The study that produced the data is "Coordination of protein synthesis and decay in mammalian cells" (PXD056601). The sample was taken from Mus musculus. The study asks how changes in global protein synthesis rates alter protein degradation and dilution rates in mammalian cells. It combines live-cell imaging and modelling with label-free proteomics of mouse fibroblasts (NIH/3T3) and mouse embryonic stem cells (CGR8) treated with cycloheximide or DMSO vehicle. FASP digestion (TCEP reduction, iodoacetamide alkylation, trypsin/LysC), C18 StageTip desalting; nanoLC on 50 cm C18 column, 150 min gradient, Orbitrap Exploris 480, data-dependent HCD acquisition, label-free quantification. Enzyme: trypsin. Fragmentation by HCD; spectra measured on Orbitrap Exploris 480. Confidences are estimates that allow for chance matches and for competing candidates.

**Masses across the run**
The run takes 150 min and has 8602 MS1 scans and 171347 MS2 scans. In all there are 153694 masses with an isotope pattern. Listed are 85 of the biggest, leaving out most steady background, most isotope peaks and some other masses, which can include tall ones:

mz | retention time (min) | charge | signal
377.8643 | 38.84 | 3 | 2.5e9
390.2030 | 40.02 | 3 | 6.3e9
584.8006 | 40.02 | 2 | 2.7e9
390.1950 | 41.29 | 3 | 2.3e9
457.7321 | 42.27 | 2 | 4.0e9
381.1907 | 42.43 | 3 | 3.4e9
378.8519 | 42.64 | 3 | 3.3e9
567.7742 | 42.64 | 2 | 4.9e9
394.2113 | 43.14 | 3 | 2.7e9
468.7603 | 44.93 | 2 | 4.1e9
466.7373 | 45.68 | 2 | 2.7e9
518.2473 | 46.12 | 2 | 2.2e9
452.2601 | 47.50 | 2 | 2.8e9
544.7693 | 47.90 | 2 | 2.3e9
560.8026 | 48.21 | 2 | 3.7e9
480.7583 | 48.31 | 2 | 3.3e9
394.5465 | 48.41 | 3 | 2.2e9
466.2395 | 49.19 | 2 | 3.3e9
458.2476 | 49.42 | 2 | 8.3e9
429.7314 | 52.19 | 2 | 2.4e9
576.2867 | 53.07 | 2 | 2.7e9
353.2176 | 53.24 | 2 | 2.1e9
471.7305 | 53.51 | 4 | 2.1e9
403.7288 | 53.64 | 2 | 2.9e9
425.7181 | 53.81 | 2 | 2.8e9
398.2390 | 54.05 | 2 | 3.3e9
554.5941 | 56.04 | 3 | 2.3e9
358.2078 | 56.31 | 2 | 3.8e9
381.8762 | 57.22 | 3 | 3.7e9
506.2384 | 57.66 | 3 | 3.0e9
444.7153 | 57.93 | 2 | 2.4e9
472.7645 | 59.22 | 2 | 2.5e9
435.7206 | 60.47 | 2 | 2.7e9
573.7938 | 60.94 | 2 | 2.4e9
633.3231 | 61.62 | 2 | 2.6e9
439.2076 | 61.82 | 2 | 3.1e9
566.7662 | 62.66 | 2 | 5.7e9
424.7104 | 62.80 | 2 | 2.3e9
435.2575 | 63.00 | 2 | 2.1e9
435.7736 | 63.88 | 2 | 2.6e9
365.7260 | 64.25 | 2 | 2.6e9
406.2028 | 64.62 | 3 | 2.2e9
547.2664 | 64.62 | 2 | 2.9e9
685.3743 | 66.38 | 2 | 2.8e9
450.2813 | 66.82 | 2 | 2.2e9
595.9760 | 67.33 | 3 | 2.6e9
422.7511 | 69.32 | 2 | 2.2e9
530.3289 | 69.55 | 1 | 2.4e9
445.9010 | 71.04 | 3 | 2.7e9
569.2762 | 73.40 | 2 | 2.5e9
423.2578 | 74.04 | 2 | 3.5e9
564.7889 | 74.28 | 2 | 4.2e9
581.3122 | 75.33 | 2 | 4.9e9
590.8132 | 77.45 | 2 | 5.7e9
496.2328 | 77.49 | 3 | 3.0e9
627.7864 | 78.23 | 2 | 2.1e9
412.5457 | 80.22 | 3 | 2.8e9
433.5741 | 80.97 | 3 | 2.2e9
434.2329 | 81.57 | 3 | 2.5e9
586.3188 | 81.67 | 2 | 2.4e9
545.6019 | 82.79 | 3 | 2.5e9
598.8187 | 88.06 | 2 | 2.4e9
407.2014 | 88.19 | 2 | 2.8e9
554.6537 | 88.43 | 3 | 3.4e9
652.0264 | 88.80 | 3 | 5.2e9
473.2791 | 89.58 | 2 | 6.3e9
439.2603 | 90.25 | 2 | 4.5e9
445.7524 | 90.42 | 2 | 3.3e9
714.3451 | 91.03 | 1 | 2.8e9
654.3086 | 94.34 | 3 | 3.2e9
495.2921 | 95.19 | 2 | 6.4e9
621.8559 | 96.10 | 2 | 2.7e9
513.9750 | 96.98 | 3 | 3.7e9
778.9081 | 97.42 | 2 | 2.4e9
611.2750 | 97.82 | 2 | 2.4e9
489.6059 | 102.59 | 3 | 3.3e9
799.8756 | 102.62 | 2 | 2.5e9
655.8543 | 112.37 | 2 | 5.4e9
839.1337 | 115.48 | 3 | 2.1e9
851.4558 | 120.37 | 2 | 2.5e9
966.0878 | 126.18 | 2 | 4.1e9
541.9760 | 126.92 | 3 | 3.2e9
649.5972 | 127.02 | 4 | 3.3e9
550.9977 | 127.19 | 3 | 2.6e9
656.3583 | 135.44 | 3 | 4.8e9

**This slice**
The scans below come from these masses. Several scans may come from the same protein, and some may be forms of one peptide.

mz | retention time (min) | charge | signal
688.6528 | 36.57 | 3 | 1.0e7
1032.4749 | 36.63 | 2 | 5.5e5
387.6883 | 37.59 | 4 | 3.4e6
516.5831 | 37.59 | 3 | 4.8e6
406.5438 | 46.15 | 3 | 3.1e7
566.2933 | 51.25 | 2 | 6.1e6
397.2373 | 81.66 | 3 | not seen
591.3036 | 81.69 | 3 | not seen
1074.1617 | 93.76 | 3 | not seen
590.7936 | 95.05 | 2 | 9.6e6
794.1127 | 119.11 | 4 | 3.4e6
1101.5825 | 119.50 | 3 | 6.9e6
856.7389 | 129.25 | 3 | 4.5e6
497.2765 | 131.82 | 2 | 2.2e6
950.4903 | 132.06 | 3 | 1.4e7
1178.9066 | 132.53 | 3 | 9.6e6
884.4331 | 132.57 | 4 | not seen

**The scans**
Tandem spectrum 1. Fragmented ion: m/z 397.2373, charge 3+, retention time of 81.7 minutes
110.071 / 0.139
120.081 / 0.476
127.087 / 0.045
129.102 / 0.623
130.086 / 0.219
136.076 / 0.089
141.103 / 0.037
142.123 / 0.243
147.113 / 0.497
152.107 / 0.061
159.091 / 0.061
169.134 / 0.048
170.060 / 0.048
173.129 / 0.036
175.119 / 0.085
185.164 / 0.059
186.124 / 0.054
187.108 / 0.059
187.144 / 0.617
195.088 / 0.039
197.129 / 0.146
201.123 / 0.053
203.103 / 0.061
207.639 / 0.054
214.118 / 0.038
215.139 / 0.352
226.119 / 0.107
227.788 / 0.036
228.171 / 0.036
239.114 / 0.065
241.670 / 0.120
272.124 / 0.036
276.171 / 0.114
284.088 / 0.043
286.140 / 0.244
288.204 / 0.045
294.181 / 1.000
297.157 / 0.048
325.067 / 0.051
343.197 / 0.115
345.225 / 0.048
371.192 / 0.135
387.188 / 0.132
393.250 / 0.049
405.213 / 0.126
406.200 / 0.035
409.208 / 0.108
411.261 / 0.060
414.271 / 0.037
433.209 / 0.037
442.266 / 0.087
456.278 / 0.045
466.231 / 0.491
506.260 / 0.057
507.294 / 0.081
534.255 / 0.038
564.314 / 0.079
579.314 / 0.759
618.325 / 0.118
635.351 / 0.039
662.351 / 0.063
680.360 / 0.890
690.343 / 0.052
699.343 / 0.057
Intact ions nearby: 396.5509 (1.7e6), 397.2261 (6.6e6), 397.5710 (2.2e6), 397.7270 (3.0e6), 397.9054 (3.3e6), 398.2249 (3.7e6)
Match: VKDVLQNVFK - very strong
From: ATP-dependent DNA helicase Q1 (Recql, Q9Z129)
Explained peaks:
- 147.113: y1
- 294.181: y2
- 393.250: y3
- 197.129: y3++
- 507.294: y4
- 635.351: y5
- 228.171: b2
- 343.197: b3
- 442.266: b4
- 129.102: y1-H2O
- 130.086: y1-NH3
- 276.171: y2-H2O
- 618.325: y5-NH3
- 414.271: a4
- 456.278: int KDVL
- 120.081: imm F

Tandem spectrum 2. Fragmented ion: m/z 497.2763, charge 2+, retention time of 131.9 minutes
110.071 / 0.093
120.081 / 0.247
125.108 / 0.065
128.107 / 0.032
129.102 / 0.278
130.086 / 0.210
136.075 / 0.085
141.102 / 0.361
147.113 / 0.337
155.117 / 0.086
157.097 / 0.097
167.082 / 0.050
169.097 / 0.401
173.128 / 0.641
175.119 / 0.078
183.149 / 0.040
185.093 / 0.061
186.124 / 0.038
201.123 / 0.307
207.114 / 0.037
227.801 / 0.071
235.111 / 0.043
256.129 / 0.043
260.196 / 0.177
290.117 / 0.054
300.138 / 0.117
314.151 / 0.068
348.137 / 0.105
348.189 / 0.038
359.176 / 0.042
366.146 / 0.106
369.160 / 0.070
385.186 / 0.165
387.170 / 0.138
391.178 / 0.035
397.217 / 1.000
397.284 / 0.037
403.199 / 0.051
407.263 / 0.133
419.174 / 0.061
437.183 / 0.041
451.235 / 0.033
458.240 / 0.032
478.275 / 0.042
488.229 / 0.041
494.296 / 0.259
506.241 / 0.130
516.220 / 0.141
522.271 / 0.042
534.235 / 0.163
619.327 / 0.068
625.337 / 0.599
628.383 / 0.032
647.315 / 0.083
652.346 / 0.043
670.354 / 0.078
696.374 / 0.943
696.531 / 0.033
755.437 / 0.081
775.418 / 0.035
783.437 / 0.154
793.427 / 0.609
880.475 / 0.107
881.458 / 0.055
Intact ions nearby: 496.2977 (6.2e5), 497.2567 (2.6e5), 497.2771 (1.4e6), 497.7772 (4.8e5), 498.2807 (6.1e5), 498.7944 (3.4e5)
Match: LSPAMSFLK - very strong
From: Methylosome subunit pICln (Clns1a, Q923F1)
Explained peaks:
- 147.113: y1
- 260.196: y2
- 407.263: y3
- 494.296: y4
- 625.337: y5
- 696.374: y6
- 793.427: y7
- 397.217: y7++
- 201.123: b2
- 129.102: y1-H2O
- 130.086: y1-NH3
- 775.418: y7-H2O
- 173.128: a2
- 141.102: int PA-CO
- 157.097: int SP-CO
- 167.082: int SP-H2O
- 169.097: int PA
- 185.093: int SP
- 256.129: int SPA
- 290.117: int AMS
- 300.138: int PAM
- 348.137: int MSF-H2O
- 348.189: int SFL
- 366.146: int MSF
- 387.170: int SPAM
- 437.183: int AMSF
- 534.235: int PAMSF
- 120.081: imm F

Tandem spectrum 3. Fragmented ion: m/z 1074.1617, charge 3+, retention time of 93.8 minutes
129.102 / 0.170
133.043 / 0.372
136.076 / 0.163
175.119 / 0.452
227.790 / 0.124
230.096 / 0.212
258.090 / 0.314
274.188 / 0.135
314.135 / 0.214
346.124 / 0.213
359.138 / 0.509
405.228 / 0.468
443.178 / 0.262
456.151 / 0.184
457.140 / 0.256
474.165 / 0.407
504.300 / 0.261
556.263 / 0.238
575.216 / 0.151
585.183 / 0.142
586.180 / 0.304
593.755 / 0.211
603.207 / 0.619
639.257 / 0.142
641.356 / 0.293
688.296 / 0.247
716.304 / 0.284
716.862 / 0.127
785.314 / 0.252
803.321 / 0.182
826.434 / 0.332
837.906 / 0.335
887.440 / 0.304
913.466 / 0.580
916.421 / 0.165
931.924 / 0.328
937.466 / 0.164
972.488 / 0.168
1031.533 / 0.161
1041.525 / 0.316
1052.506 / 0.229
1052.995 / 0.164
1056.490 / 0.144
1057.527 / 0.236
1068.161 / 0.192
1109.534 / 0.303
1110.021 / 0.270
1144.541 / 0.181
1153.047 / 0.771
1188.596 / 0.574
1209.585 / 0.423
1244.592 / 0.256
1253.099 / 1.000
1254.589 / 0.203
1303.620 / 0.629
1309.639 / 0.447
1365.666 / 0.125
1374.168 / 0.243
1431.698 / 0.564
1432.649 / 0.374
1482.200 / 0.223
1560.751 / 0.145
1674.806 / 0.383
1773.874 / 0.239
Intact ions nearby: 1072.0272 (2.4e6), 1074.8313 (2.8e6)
Match: C(+57.02)PTDELSLSNC(+57.02)AVVNEKDFQSGQHVMVR - very strong
From: Vesicle-fusing ATPase (Nsf, P46460)
Explained peaks:
- 175.119: y1
- 274.188: y2
- 405.228: y3
- 504.300: y4
- 641.356: y5
- 826.434: y7
- 913.466: y8
- 1041.525: y9
- 1188.596: y10
- 1303.620: y11
- 1431.698: y12
- 1560.751: y13
- 1674.806: y14
- 837.906: y14++
- 1773.874: y15
- 887.440: y15++
- 972.488: y17++
- 1052.506: y18++
- 1109.534: y19++
- 1153.047: y20++
- 1209.585: y21++
- 1253.099: y22++
- 1309.639: y23++
- 1374.168: y24++
- 1482.200: y26++
- 258.090: b2
- 359.138: b3
- 474.165: b4
- 603.207: b5
- 803.321: b7
- 916.421: b8
- 1144.541: y20-NH3++
- 1244.592: y22-NH3++
- 1365.666: y24-NH3++
- 456.151: b4-H2O
- 785.314: b7-H2O
- 133.043: a1
- 230.096: a2
- 575.216: a5
- 1068.161: precursor-H2O+++
- 314.135: int PTD
- 346.124: int TDE
- 443.178: int PTDE
- 556.263: int PTDEL

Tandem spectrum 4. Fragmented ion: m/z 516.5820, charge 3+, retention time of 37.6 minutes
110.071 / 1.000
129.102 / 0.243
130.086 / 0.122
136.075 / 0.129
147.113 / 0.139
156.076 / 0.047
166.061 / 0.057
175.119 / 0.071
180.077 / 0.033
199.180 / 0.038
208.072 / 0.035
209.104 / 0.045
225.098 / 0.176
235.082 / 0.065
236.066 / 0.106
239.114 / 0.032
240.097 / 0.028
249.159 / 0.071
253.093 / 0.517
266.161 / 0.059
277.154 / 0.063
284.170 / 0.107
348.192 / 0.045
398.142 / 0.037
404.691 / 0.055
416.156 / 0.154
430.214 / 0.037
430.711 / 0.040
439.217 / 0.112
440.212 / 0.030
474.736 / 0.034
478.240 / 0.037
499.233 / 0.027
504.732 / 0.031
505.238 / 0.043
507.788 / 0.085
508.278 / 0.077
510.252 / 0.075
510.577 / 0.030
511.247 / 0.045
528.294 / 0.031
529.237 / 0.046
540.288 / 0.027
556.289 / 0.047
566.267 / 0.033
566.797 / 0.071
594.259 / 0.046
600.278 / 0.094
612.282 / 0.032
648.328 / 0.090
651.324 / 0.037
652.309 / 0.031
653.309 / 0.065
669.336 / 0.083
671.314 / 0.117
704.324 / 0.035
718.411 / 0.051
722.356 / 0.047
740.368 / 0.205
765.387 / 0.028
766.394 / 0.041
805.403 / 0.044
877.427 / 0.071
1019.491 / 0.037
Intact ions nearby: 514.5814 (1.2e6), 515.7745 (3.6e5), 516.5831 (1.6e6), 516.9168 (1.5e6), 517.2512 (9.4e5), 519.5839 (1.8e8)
Match: DHYLAAHAEQQHK - very strong
From: Cyclin-T2 (Ccnt2, Q7TQK0)
Explained peaks:
- 147.113: y1
- 284.170: y2
- 540.288: y4
- 669.336: y5
- 740.368: y6
- 877.427: y7
- 439.217: y7++
- 474.736: y8++
- 510.252: y9++
- 566.797: y10++
- 648.328: y11++
- 478.240: y12+++
- 253.093: b2
- 416.156: b3
- 529.237: b4
- 600.278: b5
- 671.314: b6
- 404.691: b7++
- 440.212: b8++
- 504.732: b9++
- 129.102: y1-H2O
- 130.086: y1-NH3
- 266.161: y2-H2O
- 651.324: y5-H2O
- 652.309: y5-NH3
- 722.356: y6-H2O
- 430.214: y7-H2O++
- 235.082: b2-H2O
- 398.142: b3-H2O
- 653.309: b6-H2O
- 225.098: a2
- 510.577: precursor-H2O+++
- 209.104: int AH
- 249.159: int YL-CO
- 277.154: int YL
- 348.192: int YLA
- 110.071: imm H
- 136.075: imm Y

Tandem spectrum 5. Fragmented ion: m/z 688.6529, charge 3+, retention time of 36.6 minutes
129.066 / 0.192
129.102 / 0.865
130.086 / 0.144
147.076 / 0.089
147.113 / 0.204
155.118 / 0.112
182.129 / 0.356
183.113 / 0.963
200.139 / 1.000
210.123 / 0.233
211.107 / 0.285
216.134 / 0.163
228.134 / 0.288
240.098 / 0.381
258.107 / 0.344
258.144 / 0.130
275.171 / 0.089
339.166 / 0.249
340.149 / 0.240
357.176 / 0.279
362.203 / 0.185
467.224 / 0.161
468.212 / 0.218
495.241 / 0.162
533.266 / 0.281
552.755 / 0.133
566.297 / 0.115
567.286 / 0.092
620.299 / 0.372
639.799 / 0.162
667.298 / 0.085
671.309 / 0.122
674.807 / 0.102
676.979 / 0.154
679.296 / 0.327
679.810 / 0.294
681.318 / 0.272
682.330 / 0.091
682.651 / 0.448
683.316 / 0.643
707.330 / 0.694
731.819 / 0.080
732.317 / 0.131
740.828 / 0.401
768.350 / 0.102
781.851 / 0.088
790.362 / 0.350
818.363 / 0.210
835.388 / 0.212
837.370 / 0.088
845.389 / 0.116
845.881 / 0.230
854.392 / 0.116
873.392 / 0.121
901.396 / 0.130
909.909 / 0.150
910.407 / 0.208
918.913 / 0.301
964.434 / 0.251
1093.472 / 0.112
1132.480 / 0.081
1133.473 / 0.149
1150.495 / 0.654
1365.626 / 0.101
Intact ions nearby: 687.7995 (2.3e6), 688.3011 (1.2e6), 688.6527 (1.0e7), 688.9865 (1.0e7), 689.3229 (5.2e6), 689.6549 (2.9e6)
Match: QVEQVDSKGEEQSSGNSQK - very strong
From: ATP-dependent DNA helicase Q1 (Recql, Q9Z129)
Explained peaks:
- 147.113: y1
- 275.171: y2
- 362.203: y3
- 533.266: y5
- 620.299: y6
- 707.330: y7
- 835.388: y8
- 964.434: y9
- 1093.472: y10
- 1150.495: y11
- 639.799: y12++
- 1365.626: y13
- 683.316: y13++
- 740.828: y14++
- 790.362: y15++
- 854.392: y16++
- 918.913: y17++
- 228.134: b2
- 357.176: b3
- 129.102: y1-H2O
- 130.086: y1-NH3
- 258.144: y2-NH3
- 818.363: y8-NH3
- 1132.480: y11-H2O
- 1133.473: y11-NH3
- 674.807: y13-NH3++
- 731.819: y14-H2O++
- 732.317: y14-NH3++
- 781.851: y15-NH3++
- 845.389: y16-H2O++
- 845.881: y16-NH3++
- 909.909: y17-H2O++
- 910.407: y17-NH3++
- 210.123: b2-H2O
- 211.107: b2-NH3
- 339.166: b3-H2O
- 340.149: b3-NH3
- 467.224: b4-H2O
- 468.212: b4-NH3
- 566.297: b5-H2O
- 681.318: b6-H2O
- 768.350: b7-H2O
- 200.139: a2
- 682.651: precursor-H2O+++
- 216.134: int SK
- 240.098: int EQ-H2O
- 258.107: int EQ

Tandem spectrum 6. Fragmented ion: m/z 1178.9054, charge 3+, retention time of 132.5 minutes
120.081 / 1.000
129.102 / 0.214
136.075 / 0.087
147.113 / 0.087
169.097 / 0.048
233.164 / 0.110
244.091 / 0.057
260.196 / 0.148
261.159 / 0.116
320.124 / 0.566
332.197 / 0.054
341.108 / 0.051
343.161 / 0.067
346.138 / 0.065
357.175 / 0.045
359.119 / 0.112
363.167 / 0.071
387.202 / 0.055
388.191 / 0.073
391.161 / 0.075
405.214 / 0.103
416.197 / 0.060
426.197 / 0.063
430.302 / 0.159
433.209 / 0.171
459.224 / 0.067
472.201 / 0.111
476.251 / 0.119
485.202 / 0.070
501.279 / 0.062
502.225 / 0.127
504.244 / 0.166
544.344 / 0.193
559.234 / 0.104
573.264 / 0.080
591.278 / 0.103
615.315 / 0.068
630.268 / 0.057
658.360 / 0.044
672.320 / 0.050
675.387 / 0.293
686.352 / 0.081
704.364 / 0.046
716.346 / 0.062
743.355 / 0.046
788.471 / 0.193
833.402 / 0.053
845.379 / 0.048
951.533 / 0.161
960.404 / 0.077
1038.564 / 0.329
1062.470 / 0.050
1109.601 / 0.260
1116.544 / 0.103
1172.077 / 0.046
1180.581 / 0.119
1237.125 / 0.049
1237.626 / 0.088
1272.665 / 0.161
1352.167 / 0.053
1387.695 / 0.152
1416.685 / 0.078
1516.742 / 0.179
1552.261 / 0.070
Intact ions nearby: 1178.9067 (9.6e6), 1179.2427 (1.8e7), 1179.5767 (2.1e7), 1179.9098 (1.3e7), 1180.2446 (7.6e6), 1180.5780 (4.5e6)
Match: GDFLASLENDIKPAFGTNQEDYASYIMNGIIK - very strong
From: Vesicle-fusing ATPase (Nsf, P46460)
Explained peaks:
- 147.113: y1
- 260.196: y2
- 430.302: y4
- 544.344: y5
- 675.387: y6
- 788.471: y7
- 951.533: y8
- 1038.564: y9
- 1109.601: y10
- 1272.665: y11
- 1387.695: y12
- 1516.742: y13
- 1116.544: y20++
- 1180.581: y21++
- 1237.125: y22++
- 320.124: b3
- 433.209: b4
- 504.244: b5
- 591.278: b6
- 704.364: b7
- 833.402: b8
- 1062.470: b10
- 129.102: y1-H2O
- 658.360: y6-NH3
- 1172.077: y21-NH3++
- 573.264: b6-H2O
- 686.352: b7-H2O
- 405.214: a4
- 476.251: a5
- 169.097: int PA
- 233.164: int FL-CO
- 244.091: int EN
- 261.159: int FL
- 332.197: int FLA
- 341.108: int END-H2O
- 343.161: int NDI
- 357.175: int LEN
- 359.119: int END
- 416.197: int IMNG
- 472.201: int LEND
- 485.202: int YASY
- 120.081: imm F
- 136.075: imm Y
- 1237.626: y22++ M+1

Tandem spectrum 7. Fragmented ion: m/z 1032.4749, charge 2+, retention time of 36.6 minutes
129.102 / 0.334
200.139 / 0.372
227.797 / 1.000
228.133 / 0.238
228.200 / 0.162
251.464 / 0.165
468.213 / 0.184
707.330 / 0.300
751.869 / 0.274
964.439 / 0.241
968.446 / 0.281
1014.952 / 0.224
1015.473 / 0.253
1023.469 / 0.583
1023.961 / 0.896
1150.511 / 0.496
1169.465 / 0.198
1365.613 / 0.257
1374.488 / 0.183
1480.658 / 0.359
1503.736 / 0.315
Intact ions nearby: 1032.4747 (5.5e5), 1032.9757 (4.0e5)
The same neutral mass as scan 5, in a different charge state and at about the same time. Recurring here: scan 5's b2, y7, y9, y11 and y13.
Match: QVEQVDSKGEEQSSGNSQK - strong
From: ATP-dependent DNA helicase Q1 (Recql, Q9Z129)
Explained peaks:
- 707.330: y7
- 964.439: y9
- 1150.511: y11
- 1365.613: y13
- 1480.658: y14
- 968.446: y18++
- 228.133: b2
- 129.102: y1-H2O
- 468.213: b4-NH3
- 200.139: a2
- 1023.469: precursor-H2O++
- 1023.961: precursor-NH3++

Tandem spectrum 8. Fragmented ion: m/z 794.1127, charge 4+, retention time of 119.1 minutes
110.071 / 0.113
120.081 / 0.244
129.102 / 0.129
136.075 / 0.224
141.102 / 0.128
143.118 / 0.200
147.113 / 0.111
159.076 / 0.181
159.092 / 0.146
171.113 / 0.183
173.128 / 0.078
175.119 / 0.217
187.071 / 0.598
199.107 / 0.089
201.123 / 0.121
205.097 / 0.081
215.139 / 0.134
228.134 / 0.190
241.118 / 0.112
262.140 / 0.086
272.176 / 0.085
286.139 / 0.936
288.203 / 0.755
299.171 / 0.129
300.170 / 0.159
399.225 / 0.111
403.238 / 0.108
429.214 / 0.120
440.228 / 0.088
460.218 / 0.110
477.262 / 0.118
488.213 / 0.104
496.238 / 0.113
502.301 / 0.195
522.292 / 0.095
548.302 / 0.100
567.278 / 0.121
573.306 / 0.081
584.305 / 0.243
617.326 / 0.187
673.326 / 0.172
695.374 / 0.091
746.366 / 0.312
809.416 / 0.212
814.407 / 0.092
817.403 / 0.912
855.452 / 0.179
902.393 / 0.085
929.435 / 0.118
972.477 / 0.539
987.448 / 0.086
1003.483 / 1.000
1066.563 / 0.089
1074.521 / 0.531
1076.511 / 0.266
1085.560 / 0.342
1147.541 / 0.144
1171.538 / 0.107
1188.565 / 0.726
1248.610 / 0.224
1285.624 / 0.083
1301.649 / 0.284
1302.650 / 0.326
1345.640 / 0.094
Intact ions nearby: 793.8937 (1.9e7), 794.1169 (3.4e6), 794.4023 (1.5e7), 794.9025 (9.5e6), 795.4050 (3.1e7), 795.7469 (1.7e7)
Match: LWEFPVNNEAGLDDDGSEFHEHIFLDK - strong
From: Small ribosomal subunit protein mS31 (Mrps31, Q61733)
Explained peaks:
- 147.113: y1
- 262.140: y2
- 522.292: y4
- 902.393: y15++
- 987.448: y17++
- 300.170: b2
- 429.214: b3
- 129.102: y1-H2O
- 584.305: y9-H2O++
- 272.176: a2
- 110.071: imm H
- 120.081: imm F
- 159.092: imm W
Likely co-fragmented peptide: ELPTAFDYVEFTR (2+, m/z 794.39): y1 175.119, y6 814.407, y7 929.435, y8 1076.511, y9 1147.541, y11 1345.640

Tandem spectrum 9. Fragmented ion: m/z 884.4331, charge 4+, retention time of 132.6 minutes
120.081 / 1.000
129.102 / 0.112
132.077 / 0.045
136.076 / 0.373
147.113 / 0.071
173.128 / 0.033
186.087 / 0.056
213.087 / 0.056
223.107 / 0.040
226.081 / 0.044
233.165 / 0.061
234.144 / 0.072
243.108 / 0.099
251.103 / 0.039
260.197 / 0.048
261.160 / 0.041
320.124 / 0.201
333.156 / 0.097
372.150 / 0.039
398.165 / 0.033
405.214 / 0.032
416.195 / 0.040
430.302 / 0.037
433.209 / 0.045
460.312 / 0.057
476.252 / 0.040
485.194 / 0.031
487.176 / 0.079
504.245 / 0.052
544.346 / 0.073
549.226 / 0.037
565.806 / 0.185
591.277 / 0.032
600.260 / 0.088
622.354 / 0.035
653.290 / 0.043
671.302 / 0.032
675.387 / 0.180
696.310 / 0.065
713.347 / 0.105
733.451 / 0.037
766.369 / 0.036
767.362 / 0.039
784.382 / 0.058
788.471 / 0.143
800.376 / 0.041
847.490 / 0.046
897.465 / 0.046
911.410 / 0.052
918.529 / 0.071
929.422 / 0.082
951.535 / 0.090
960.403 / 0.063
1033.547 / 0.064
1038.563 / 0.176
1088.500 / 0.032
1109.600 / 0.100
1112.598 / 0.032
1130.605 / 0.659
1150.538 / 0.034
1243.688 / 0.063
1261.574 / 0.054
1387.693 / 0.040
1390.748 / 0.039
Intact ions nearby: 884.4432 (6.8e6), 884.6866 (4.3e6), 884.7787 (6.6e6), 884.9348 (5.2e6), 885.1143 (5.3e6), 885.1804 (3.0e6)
The same neutral mass as scan 6, in a different charge state and at about the same time. Shared peaks include that scan's y4, y5, y6, y7, y8, y9, y10 and y12.
Match: GDFLASLENDIKPAFGTNQEDYASYIMNGIIK - strong
From: Vesicle-fusing ATPase (Nsf, P46460)
Explained peaks:
- 147.113: y1
- 260.197: y2
- 430.302: y4
- 544.346: y5
- 675.387: y6
- 788.471: y7
- 951.535: y8
- 1038.563: y9
- 1109.600: y10
- 1387.693: y12
- 320.124: b3
- 433.209: b4
- 504.245: b5
- 591.277: b6
- 129.102: y1-H2O
- 405.214: a4
- 476.252: a5
- 223.107: int SY-CO
- 233.165: int FL-CO
- 243.108: int NQ
- 251.103: int SY
- 261.160: int FL
- 372.150: int NQE
- 416.195: int IMNG
- 487.176: int NQED
- 120.081: imm F
- 136.076: imm Y

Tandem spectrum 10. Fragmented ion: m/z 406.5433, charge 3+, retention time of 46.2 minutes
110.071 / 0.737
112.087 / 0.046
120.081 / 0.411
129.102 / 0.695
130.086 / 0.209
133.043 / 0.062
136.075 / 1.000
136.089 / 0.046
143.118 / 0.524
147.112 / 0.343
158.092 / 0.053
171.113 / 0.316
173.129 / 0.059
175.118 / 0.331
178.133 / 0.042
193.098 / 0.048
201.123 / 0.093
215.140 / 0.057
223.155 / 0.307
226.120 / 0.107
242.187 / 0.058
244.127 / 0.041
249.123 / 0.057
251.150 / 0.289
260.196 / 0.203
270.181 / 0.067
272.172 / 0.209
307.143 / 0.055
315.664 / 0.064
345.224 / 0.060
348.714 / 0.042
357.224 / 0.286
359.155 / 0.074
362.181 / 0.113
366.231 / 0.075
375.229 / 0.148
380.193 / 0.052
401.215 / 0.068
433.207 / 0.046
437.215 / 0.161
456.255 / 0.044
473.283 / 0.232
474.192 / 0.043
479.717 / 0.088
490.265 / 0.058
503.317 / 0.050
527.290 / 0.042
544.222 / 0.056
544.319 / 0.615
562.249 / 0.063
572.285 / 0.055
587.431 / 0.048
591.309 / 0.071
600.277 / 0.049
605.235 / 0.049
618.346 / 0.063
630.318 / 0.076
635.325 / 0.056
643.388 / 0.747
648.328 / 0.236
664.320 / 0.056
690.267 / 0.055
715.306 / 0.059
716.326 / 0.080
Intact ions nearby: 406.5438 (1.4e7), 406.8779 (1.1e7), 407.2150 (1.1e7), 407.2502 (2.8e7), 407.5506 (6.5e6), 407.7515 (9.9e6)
Match: HLEGYDKDLK - very strong
From: U3 small nucleolar RNA-associated protein 15 homolog (Utp15, Q8C7V3)
Explained peaks:
- 147.112: y1
- 260.196: y2
- 503.317: y4
- 618.346: y5
- 251.150: b2
- 380.193: b3
- 437.215: b4
- 600.277: b5
- 715.306: b6
- 479.717: b8++
- 129.102: y1-H2O
- 130.086: y1-NH3
- 242.187: y2-H2O
- 362.181: b3-H2O
- 223.155: a2
- 572.285: a5
- 359.155: int DKD
- 110.071: imm H
- 136.075: imm Y

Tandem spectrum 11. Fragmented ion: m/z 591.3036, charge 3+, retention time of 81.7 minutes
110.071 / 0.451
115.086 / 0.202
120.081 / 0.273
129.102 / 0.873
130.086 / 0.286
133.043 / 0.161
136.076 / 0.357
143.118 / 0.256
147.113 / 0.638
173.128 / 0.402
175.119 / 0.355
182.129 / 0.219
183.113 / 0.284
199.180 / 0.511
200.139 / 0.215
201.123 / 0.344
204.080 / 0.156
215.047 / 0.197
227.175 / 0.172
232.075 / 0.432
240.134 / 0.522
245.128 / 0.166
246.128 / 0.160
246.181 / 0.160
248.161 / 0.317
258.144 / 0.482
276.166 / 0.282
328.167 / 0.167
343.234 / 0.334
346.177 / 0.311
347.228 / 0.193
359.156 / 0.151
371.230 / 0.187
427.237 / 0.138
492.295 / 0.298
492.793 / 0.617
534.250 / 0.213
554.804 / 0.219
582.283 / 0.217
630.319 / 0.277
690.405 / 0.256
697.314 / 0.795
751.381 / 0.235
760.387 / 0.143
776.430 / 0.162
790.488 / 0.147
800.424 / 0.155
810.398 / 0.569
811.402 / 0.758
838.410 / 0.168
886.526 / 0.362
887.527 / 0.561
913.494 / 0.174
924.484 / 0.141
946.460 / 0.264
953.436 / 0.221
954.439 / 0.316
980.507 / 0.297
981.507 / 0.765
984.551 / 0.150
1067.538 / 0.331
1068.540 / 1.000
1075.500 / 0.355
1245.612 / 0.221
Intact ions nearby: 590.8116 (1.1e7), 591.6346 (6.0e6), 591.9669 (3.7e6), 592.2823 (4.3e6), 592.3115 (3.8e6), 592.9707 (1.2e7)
Match: AC(+57.02)LLSNEAHAVTMQVK - strong
From: ATP-dependent DNA helicase Q1 (Recql, Q9Z129)
Explained peaks:
- 147.113: y1
- 246.181: y2
- 776.430: y7
- 913.494: y8
- 232.075: b2
- 534.250: b10++
- 129.102: y1-H2O
- 130.086: y1-NH3
- 204.080: a2
- 110.071: imm H
- 133.043: imm C(cam)
Likely co-fragmented peptide: ISGLIYEETR (2+, m/z 590.81): y1 175.119, b2 201.123, b3 258.144, y2 276.166, b4 371.230, y5 697.314, y6 810.398, y8 980.507, y9 1067.538

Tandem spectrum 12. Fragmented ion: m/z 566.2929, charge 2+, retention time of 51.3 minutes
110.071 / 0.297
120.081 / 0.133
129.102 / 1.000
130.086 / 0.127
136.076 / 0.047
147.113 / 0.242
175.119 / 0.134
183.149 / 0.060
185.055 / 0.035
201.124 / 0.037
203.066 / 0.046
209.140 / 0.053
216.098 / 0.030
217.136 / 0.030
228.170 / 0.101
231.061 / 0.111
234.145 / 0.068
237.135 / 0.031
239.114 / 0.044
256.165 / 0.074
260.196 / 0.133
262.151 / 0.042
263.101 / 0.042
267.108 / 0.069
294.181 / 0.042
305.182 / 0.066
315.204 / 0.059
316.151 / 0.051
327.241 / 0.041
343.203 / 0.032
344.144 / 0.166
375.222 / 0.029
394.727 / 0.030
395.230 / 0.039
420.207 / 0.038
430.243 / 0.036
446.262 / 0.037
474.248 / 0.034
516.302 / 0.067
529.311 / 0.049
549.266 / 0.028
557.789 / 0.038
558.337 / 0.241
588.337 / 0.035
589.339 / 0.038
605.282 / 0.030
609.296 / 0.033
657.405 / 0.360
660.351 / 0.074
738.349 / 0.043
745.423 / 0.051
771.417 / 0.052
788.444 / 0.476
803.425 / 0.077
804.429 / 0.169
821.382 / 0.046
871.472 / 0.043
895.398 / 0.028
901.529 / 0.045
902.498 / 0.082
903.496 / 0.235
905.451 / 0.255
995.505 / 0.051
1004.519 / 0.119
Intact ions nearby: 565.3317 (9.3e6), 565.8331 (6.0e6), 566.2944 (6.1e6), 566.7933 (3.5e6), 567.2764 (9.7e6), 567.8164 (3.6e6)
Match: DDIMVSRPAK - very strong
From: U3 small nucleolar RNA-associated protein 15 homolog (Utp15, Q8C7V3)
Explained peaks:
- 147.113: y1
- 315.204: y3
- 558.337: y5
- 657.405: y6
- 788.444: y7
- 394.727: y7++
- 901.529: y8
- 231.061: b2
- 344.144: b3
- 129.102: y1-H2O
- 130.086: y1-NH3
- 201.124: y2-NH3
- 771.417: y7-NH3
- 203.066: a2
- 316.151: a3
- 557.789: precursor-NH3++
- 474.248: int MVSR
Likely co-fragmented peptide: VKVSQAAADLK (2+, m/z 565.33): b2 228.170, y2 260.196, b3 327.241, y3 375.222, y4 446.262, y6 588.337, y8 803.425, y9 902.498

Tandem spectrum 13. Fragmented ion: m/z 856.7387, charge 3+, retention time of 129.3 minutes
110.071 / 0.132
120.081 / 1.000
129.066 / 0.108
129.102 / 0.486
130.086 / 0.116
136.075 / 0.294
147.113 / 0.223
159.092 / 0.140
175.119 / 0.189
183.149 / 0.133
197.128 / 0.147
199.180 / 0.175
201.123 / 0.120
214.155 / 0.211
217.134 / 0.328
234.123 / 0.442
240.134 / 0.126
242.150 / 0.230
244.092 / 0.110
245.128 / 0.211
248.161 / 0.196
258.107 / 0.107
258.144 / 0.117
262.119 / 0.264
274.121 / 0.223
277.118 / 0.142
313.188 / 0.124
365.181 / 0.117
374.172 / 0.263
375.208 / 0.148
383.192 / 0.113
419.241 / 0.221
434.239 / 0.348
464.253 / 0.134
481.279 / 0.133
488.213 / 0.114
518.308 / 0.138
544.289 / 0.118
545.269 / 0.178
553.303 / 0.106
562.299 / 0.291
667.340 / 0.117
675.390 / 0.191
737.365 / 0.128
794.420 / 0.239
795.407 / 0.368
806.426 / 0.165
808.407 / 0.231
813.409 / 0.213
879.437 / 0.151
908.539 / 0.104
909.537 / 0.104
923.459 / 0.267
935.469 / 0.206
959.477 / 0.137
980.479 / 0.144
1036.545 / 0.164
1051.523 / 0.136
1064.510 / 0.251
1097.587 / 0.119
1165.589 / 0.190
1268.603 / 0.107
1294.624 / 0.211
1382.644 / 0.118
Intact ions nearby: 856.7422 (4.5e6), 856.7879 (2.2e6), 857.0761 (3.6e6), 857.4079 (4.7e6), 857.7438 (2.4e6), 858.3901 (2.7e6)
Match: QLASVADQPFENGFEEMIQWTK - very strong
From: Small ribosomal subunit protein mS31 (Mrps31, Q61733)
Explained peaks:
- 147.113: y1
- 248.161: y2
- 434.239: y3
- 562.299: y4
- 675.390: y5
- 806.426: y6
- 935.469: y7
- 1064.510: y8
- 1268.603: y10
- 1382.644: y11
- 242.150: b2
- 313.188: b3
- 813.409: b8
- 129.102: y1-H2O
- 130.086: y1-NH3
- 544.289: y4-H2O
- 545.269: y4-NH3
- 383.192: b4-NH3
- 481.279: b5-H2O
- 553.303: b6-NH3
- 667.340: b7-H2O
- 795.407: b8-H2O
- 214.155: a2
- 217.134: int PF-CO
- 240.134: int ASV-H2O
- 244.092: int DQ
- 245.128: int PF
- 258.144: int ASV
- 277.118: int FE
- 374.172: int PFE
- 488.213: int DQPF
- 120.081: imm F
- 159.092: imm W

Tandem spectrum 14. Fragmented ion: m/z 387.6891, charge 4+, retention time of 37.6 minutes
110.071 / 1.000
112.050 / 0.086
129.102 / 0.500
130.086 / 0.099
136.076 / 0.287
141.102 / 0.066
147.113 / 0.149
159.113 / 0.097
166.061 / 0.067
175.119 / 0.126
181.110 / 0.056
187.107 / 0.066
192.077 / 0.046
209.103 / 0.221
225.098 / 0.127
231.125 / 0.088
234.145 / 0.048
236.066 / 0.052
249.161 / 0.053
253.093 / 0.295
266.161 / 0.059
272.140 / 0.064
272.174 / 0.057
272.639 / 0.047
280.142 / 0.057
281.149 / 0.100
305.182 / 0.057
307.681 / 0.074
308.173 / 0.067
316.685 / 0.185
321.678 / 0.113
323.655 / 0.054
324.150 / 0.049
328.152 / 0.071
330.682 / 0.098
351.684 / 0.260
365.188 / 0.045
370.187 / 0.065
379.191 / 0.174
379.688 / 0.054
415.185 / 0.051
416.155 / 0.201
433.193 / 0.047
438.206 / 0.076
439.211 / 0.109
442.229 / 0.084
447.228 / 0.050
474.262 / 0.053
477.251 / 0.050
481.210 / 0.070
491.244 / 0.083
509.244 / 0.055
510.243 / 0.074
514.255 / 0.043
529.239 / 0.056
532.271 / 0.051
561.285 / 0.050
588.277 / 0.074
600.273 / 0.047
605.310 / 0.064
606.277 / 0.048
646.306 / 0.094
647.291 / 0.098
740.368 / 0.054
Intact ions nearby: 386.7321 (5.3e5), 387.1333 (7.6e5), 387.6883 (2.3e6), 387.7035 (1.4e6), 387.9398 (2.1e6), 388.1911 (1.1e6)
Same neutral mass as scan 4, at another charge and at about the same time. Recurring here: scan 4's b2, b3, b4, b5, y1, y6 and y7++.
Match: DHYLAAHAEQQHK - very strong
From: Cyclin-T2 (Ccnt2, Q7TQK0)
Explained peaks:
- 147.113: y1
- 740.368: y6
- 439.211: y7++
- 253.093: b2
- 416.155: b3
- 529.239: b4
- 600.273: b5
- 129.102: y1-H2O
- 130.086: y1-NH3
- 266.161: y2-H2O
- 225.098: a2
- 280.142: int AAH
- 110.071: imm H
- 136.076: imm Y

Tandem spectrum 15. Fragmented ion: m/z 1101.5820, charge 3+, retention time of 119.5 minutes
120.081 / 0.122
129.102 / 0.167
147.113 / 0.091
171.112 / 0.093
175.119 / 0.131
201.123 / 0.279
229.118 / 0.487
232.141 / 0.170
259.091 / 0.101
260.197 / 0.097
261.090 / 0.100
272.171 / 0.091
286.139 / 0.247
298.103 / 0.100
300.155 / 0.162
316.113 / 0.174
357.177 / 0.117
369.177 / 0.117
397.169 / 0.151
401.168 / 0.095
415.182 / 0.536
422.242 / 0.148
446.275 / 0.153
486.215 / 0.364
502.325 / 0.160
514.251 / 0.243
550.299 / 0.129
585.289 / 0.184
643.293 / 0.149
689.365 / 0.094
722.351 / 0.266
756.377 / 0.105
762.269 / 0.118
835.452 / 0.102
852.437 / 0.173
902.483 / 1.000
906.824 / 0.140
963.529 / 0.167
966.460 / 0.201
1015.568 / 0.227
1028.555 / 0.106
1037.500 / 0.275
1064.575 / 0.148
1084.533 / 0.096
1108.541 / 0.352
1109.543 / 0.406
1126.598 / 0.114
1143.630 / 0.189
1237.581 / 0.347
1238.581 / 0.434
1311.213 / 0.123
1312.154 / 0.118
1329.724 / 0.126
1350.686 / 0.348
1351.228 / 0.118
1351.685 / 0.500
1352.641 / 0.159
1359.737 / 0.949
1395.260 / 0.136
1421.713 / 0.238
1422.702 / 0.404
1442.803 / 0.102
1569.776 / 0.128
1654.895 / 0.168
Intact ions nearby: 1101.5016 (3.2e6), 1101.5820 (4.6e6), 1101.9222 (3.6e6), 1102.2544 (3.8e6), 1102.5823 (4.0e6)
Match: VEADVAPPQVQGDLKTPDLSVQLPSTDLELK - moderate
Explained peaks:
- 147.113: y1
- 260.197: y2
- 502.325: y4
- 902.483: y8
- 1015.568: y9
- 1143.630: y10
- 1329.724: y12
- 1442.803: y13
- 1654.895: y15
- 1311.213: y24++
- 1359.737: y25++
- 1395.260: y26++
- 229.118: b2
- 300.155: b3
- 415.182: b4
- 514.251: b5
- 585.289: b6
- 129.102: y1-H2O
- 1126.598: y10-NH3
- 1351.228: y25-NH3++
- 397.169: b4-H2O
- 201.123: a2
- 171.112: int VA
- 286.139: int ADV
- 298.103: int EAD-H2O
- 316.113: int EAD
- 357.177: int ADVA
- 401.168: int PSTD
- 422.242: int PPQV
- 550.299: int PPQVQ
- 643.293: int PSTDLE

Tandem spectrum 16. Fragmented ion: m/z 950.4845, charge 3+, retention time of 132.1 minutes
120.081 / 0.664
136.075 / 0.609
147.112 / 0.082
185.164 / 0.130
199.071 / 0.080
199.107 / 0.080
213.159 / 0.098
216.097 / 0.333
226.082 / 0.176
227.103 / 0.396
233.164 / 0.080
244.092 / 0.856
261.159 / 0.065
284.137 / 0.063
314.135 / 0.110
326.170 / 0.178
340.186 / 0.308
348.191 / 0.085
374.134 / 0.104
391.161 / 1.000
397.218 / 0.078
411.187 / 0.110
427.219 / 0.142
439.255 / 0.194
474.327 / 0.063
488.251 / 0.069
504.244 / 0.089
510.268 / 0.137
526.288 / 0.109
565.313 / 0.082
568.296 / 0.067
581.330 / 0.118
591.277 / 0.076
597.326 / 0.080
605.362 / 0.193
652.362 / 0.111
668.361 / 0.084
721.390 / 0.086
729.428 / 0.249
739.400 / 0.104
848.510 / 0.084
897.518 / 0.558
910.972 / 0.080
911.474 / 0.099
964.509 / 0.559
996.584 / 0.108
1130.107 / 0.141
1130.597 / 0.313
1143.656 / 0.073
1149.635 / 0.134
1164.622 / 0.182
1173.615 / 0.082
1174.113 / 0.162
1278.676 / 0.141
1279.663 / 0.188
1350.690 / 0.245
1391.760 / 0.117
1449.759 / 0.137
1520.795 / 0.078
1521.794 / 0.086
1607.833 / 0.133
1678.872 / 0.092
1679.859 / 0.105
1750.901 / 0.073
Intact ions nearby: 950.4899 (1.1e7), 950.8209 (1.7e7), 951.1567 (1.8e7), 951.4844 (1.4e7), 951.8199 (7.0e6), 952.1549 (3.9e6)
Match: NEFLSPELVAAASAVADSLPFDKQTTK - strong
From: Small ribosomal subunit protein mS31 (Mrps31, Q61733)
Explained peaks:
- 147.112: y1
- 605.362: y5
- 964.509: y8
- 1164.622: y10
- 1279.663: y11
- 1350.690: y12
- 1449.759: y13
- 1520.795: y14
- 1607.833: y15
- 1678.872: y16
- 910.972: y18++
- 1130.107: y22++
- 1173.615: y23++
- 244.092: b2
- 391.161: b3
- 504.244: b4
- 591.277: b5
- 226.082: b2-H2O
- 374.134: b3-NH3
- 216.097: a2
- 185.164: int LV-CO
- 199.107: int PE-CO
- 213.159: int LV
- 227.103: int PE
- 233.164: int FL-CO
- 261.159: int FL
- 314.135: int SPE
- 340.186: int PEL
- 348.191: int FLS
- 427.219: int LSPE
- 439.255: int PELV
- 488.251: int PFDK
- 581.330: int PELVAA
- 120.081: imm F
- 911.474: y18++ M+1
- 1174.113: y23++ M+1
- 1521.794: y14 M+1

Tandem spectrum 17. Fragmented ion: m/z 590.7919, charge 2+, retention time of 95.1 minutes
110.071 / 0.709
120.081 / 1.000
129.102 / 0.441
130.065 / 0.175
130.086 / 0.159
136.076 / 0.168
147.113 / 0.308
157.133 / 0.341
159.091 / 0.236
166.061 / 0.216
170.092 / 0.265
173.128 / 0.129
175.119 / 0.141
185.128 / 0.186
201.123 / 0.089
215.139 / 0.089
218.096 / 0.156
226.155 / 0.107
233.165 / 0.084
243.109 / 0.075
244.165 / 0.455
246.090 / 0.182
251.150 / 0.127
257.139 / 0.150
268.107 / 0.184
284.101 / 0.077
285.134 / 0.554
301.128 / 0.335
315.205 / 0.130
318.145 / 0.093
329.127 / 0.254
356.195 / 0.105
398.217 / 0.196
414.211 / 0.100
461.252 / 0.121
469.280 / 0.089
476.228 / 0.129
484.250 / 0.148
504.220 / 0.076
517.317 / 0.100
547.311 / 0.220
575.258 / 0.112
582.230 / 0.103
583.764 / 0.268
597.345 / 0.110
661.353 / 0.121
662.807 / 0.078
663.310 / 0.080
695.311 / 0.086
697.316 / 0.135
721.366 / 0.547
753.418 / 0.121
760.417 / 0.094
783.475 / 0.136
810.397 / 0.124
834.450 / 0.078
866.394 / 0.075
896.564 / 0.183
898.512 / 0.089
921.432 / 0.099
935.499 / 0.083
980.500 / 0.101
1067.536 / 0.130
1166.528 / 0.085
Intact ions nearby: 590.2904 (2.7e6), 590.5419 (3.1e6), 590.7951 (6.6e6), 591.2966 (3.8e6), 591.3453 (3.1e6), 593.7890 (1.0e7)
Match: NMTIPYGWAK - very strong
From: 1-acylglycerol-3-phosphate O-acyltransferase ABHD5 (Abhd5, Q9DBL9)
Explained peaks:
- 147.113: y1
- 461.252: y4
- 721.366: y6
- 834.450: y7
- 935.499: y8
- 246.090: b2
- 129.102: y1-H2O
- 130.086: y1-NH3
- 201.123: y2-NH3
- 329.127: b3-H2O
- 218.096: a2
- 136.076: imm Y
- 159.091: imm W

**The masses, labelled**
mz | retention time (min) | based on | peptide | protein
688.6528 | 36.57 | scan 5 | QVEQVDSKGEEQSSGNSQK | Recql
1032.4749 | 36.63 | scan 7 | QVEQVDSKGEEQSSGNSQK | Recql
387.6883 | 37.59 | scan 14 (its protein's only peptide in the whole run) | DHYLAAHAEQQHK | Ccnt2 (rests on one peptide)
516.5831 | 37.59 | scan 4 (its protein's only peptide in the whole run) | DHYLAAHAEQQHK | Ccnt2 (rests on one peptide)
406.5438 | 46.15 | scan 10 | HLEGYDKDLK | Utp15
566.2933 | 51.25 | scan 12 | DDIMVSRPAK | Utp15
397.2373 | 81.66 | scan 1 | VKDVLQNVFK | Recql
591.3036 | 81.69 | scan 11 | AC(+57.02)LLSNEAHAVTMQVK | Recql
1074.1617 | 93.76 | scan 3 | C(+57.02)PTDELSLSNC(+57.02)AVVNEKDFQSGQHVMVR | Nsf
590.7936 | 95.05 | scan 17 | NMTIPYGWAK | Abhd5
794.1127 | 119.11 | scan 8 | LWEFPVNNEAGLDDDGSEFHEHIFLDK | Mrps31
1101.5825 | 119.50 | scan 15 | VEADVAPPQVQGDLKTPDLSVQLPSTDLELK (uncertain) | -
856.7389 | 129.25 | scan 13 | QLASVADQPFENGFEEMIQWTK | Mrps31
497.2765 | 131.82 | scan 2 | LSPAMSFLK | Clns1a
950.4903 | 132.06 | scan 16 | NEFLSPELVAAASAVADSLPFDKQTTK | Mrps31
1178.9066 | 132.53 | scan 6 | GDFLASLENDIKPAFGTNQEDYASYIMNGIIK | Nsf
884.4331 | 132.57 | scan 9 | GDFLASLENDIKPAFGTNQEDYASYIMNGIIK | Nsf

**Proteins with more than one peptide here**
- Scans 1, 5, 7 and 11: 3 peptides of ATP-dependent DNA helicase Q1 (Recql, Q9Z129). These scans cover residues 79-88, 576-591 and 607-625 of its 648 residues.
- Scans 3, 6 and 9: 2 peptides of Vesicle-fusing ATPase (Nsf, P46460). These scans cover residues 11-38 and 478-509 of its 744 residues.
- Scans 8, 13 and 16: 3 peptides of Small ribosomal subunit protein mS31 (Mrps31, Q61733). These scans cover residues 137-163, 274-295 and 299-325 of its 384 residues.
- Scans 10 and 12: 2 peptides of U3 small nucleolar RNA-associated protein 15 homolog (Utp15, Q8C7V3). These scans cover residues 349-358 and 360-369 of its 528 residues.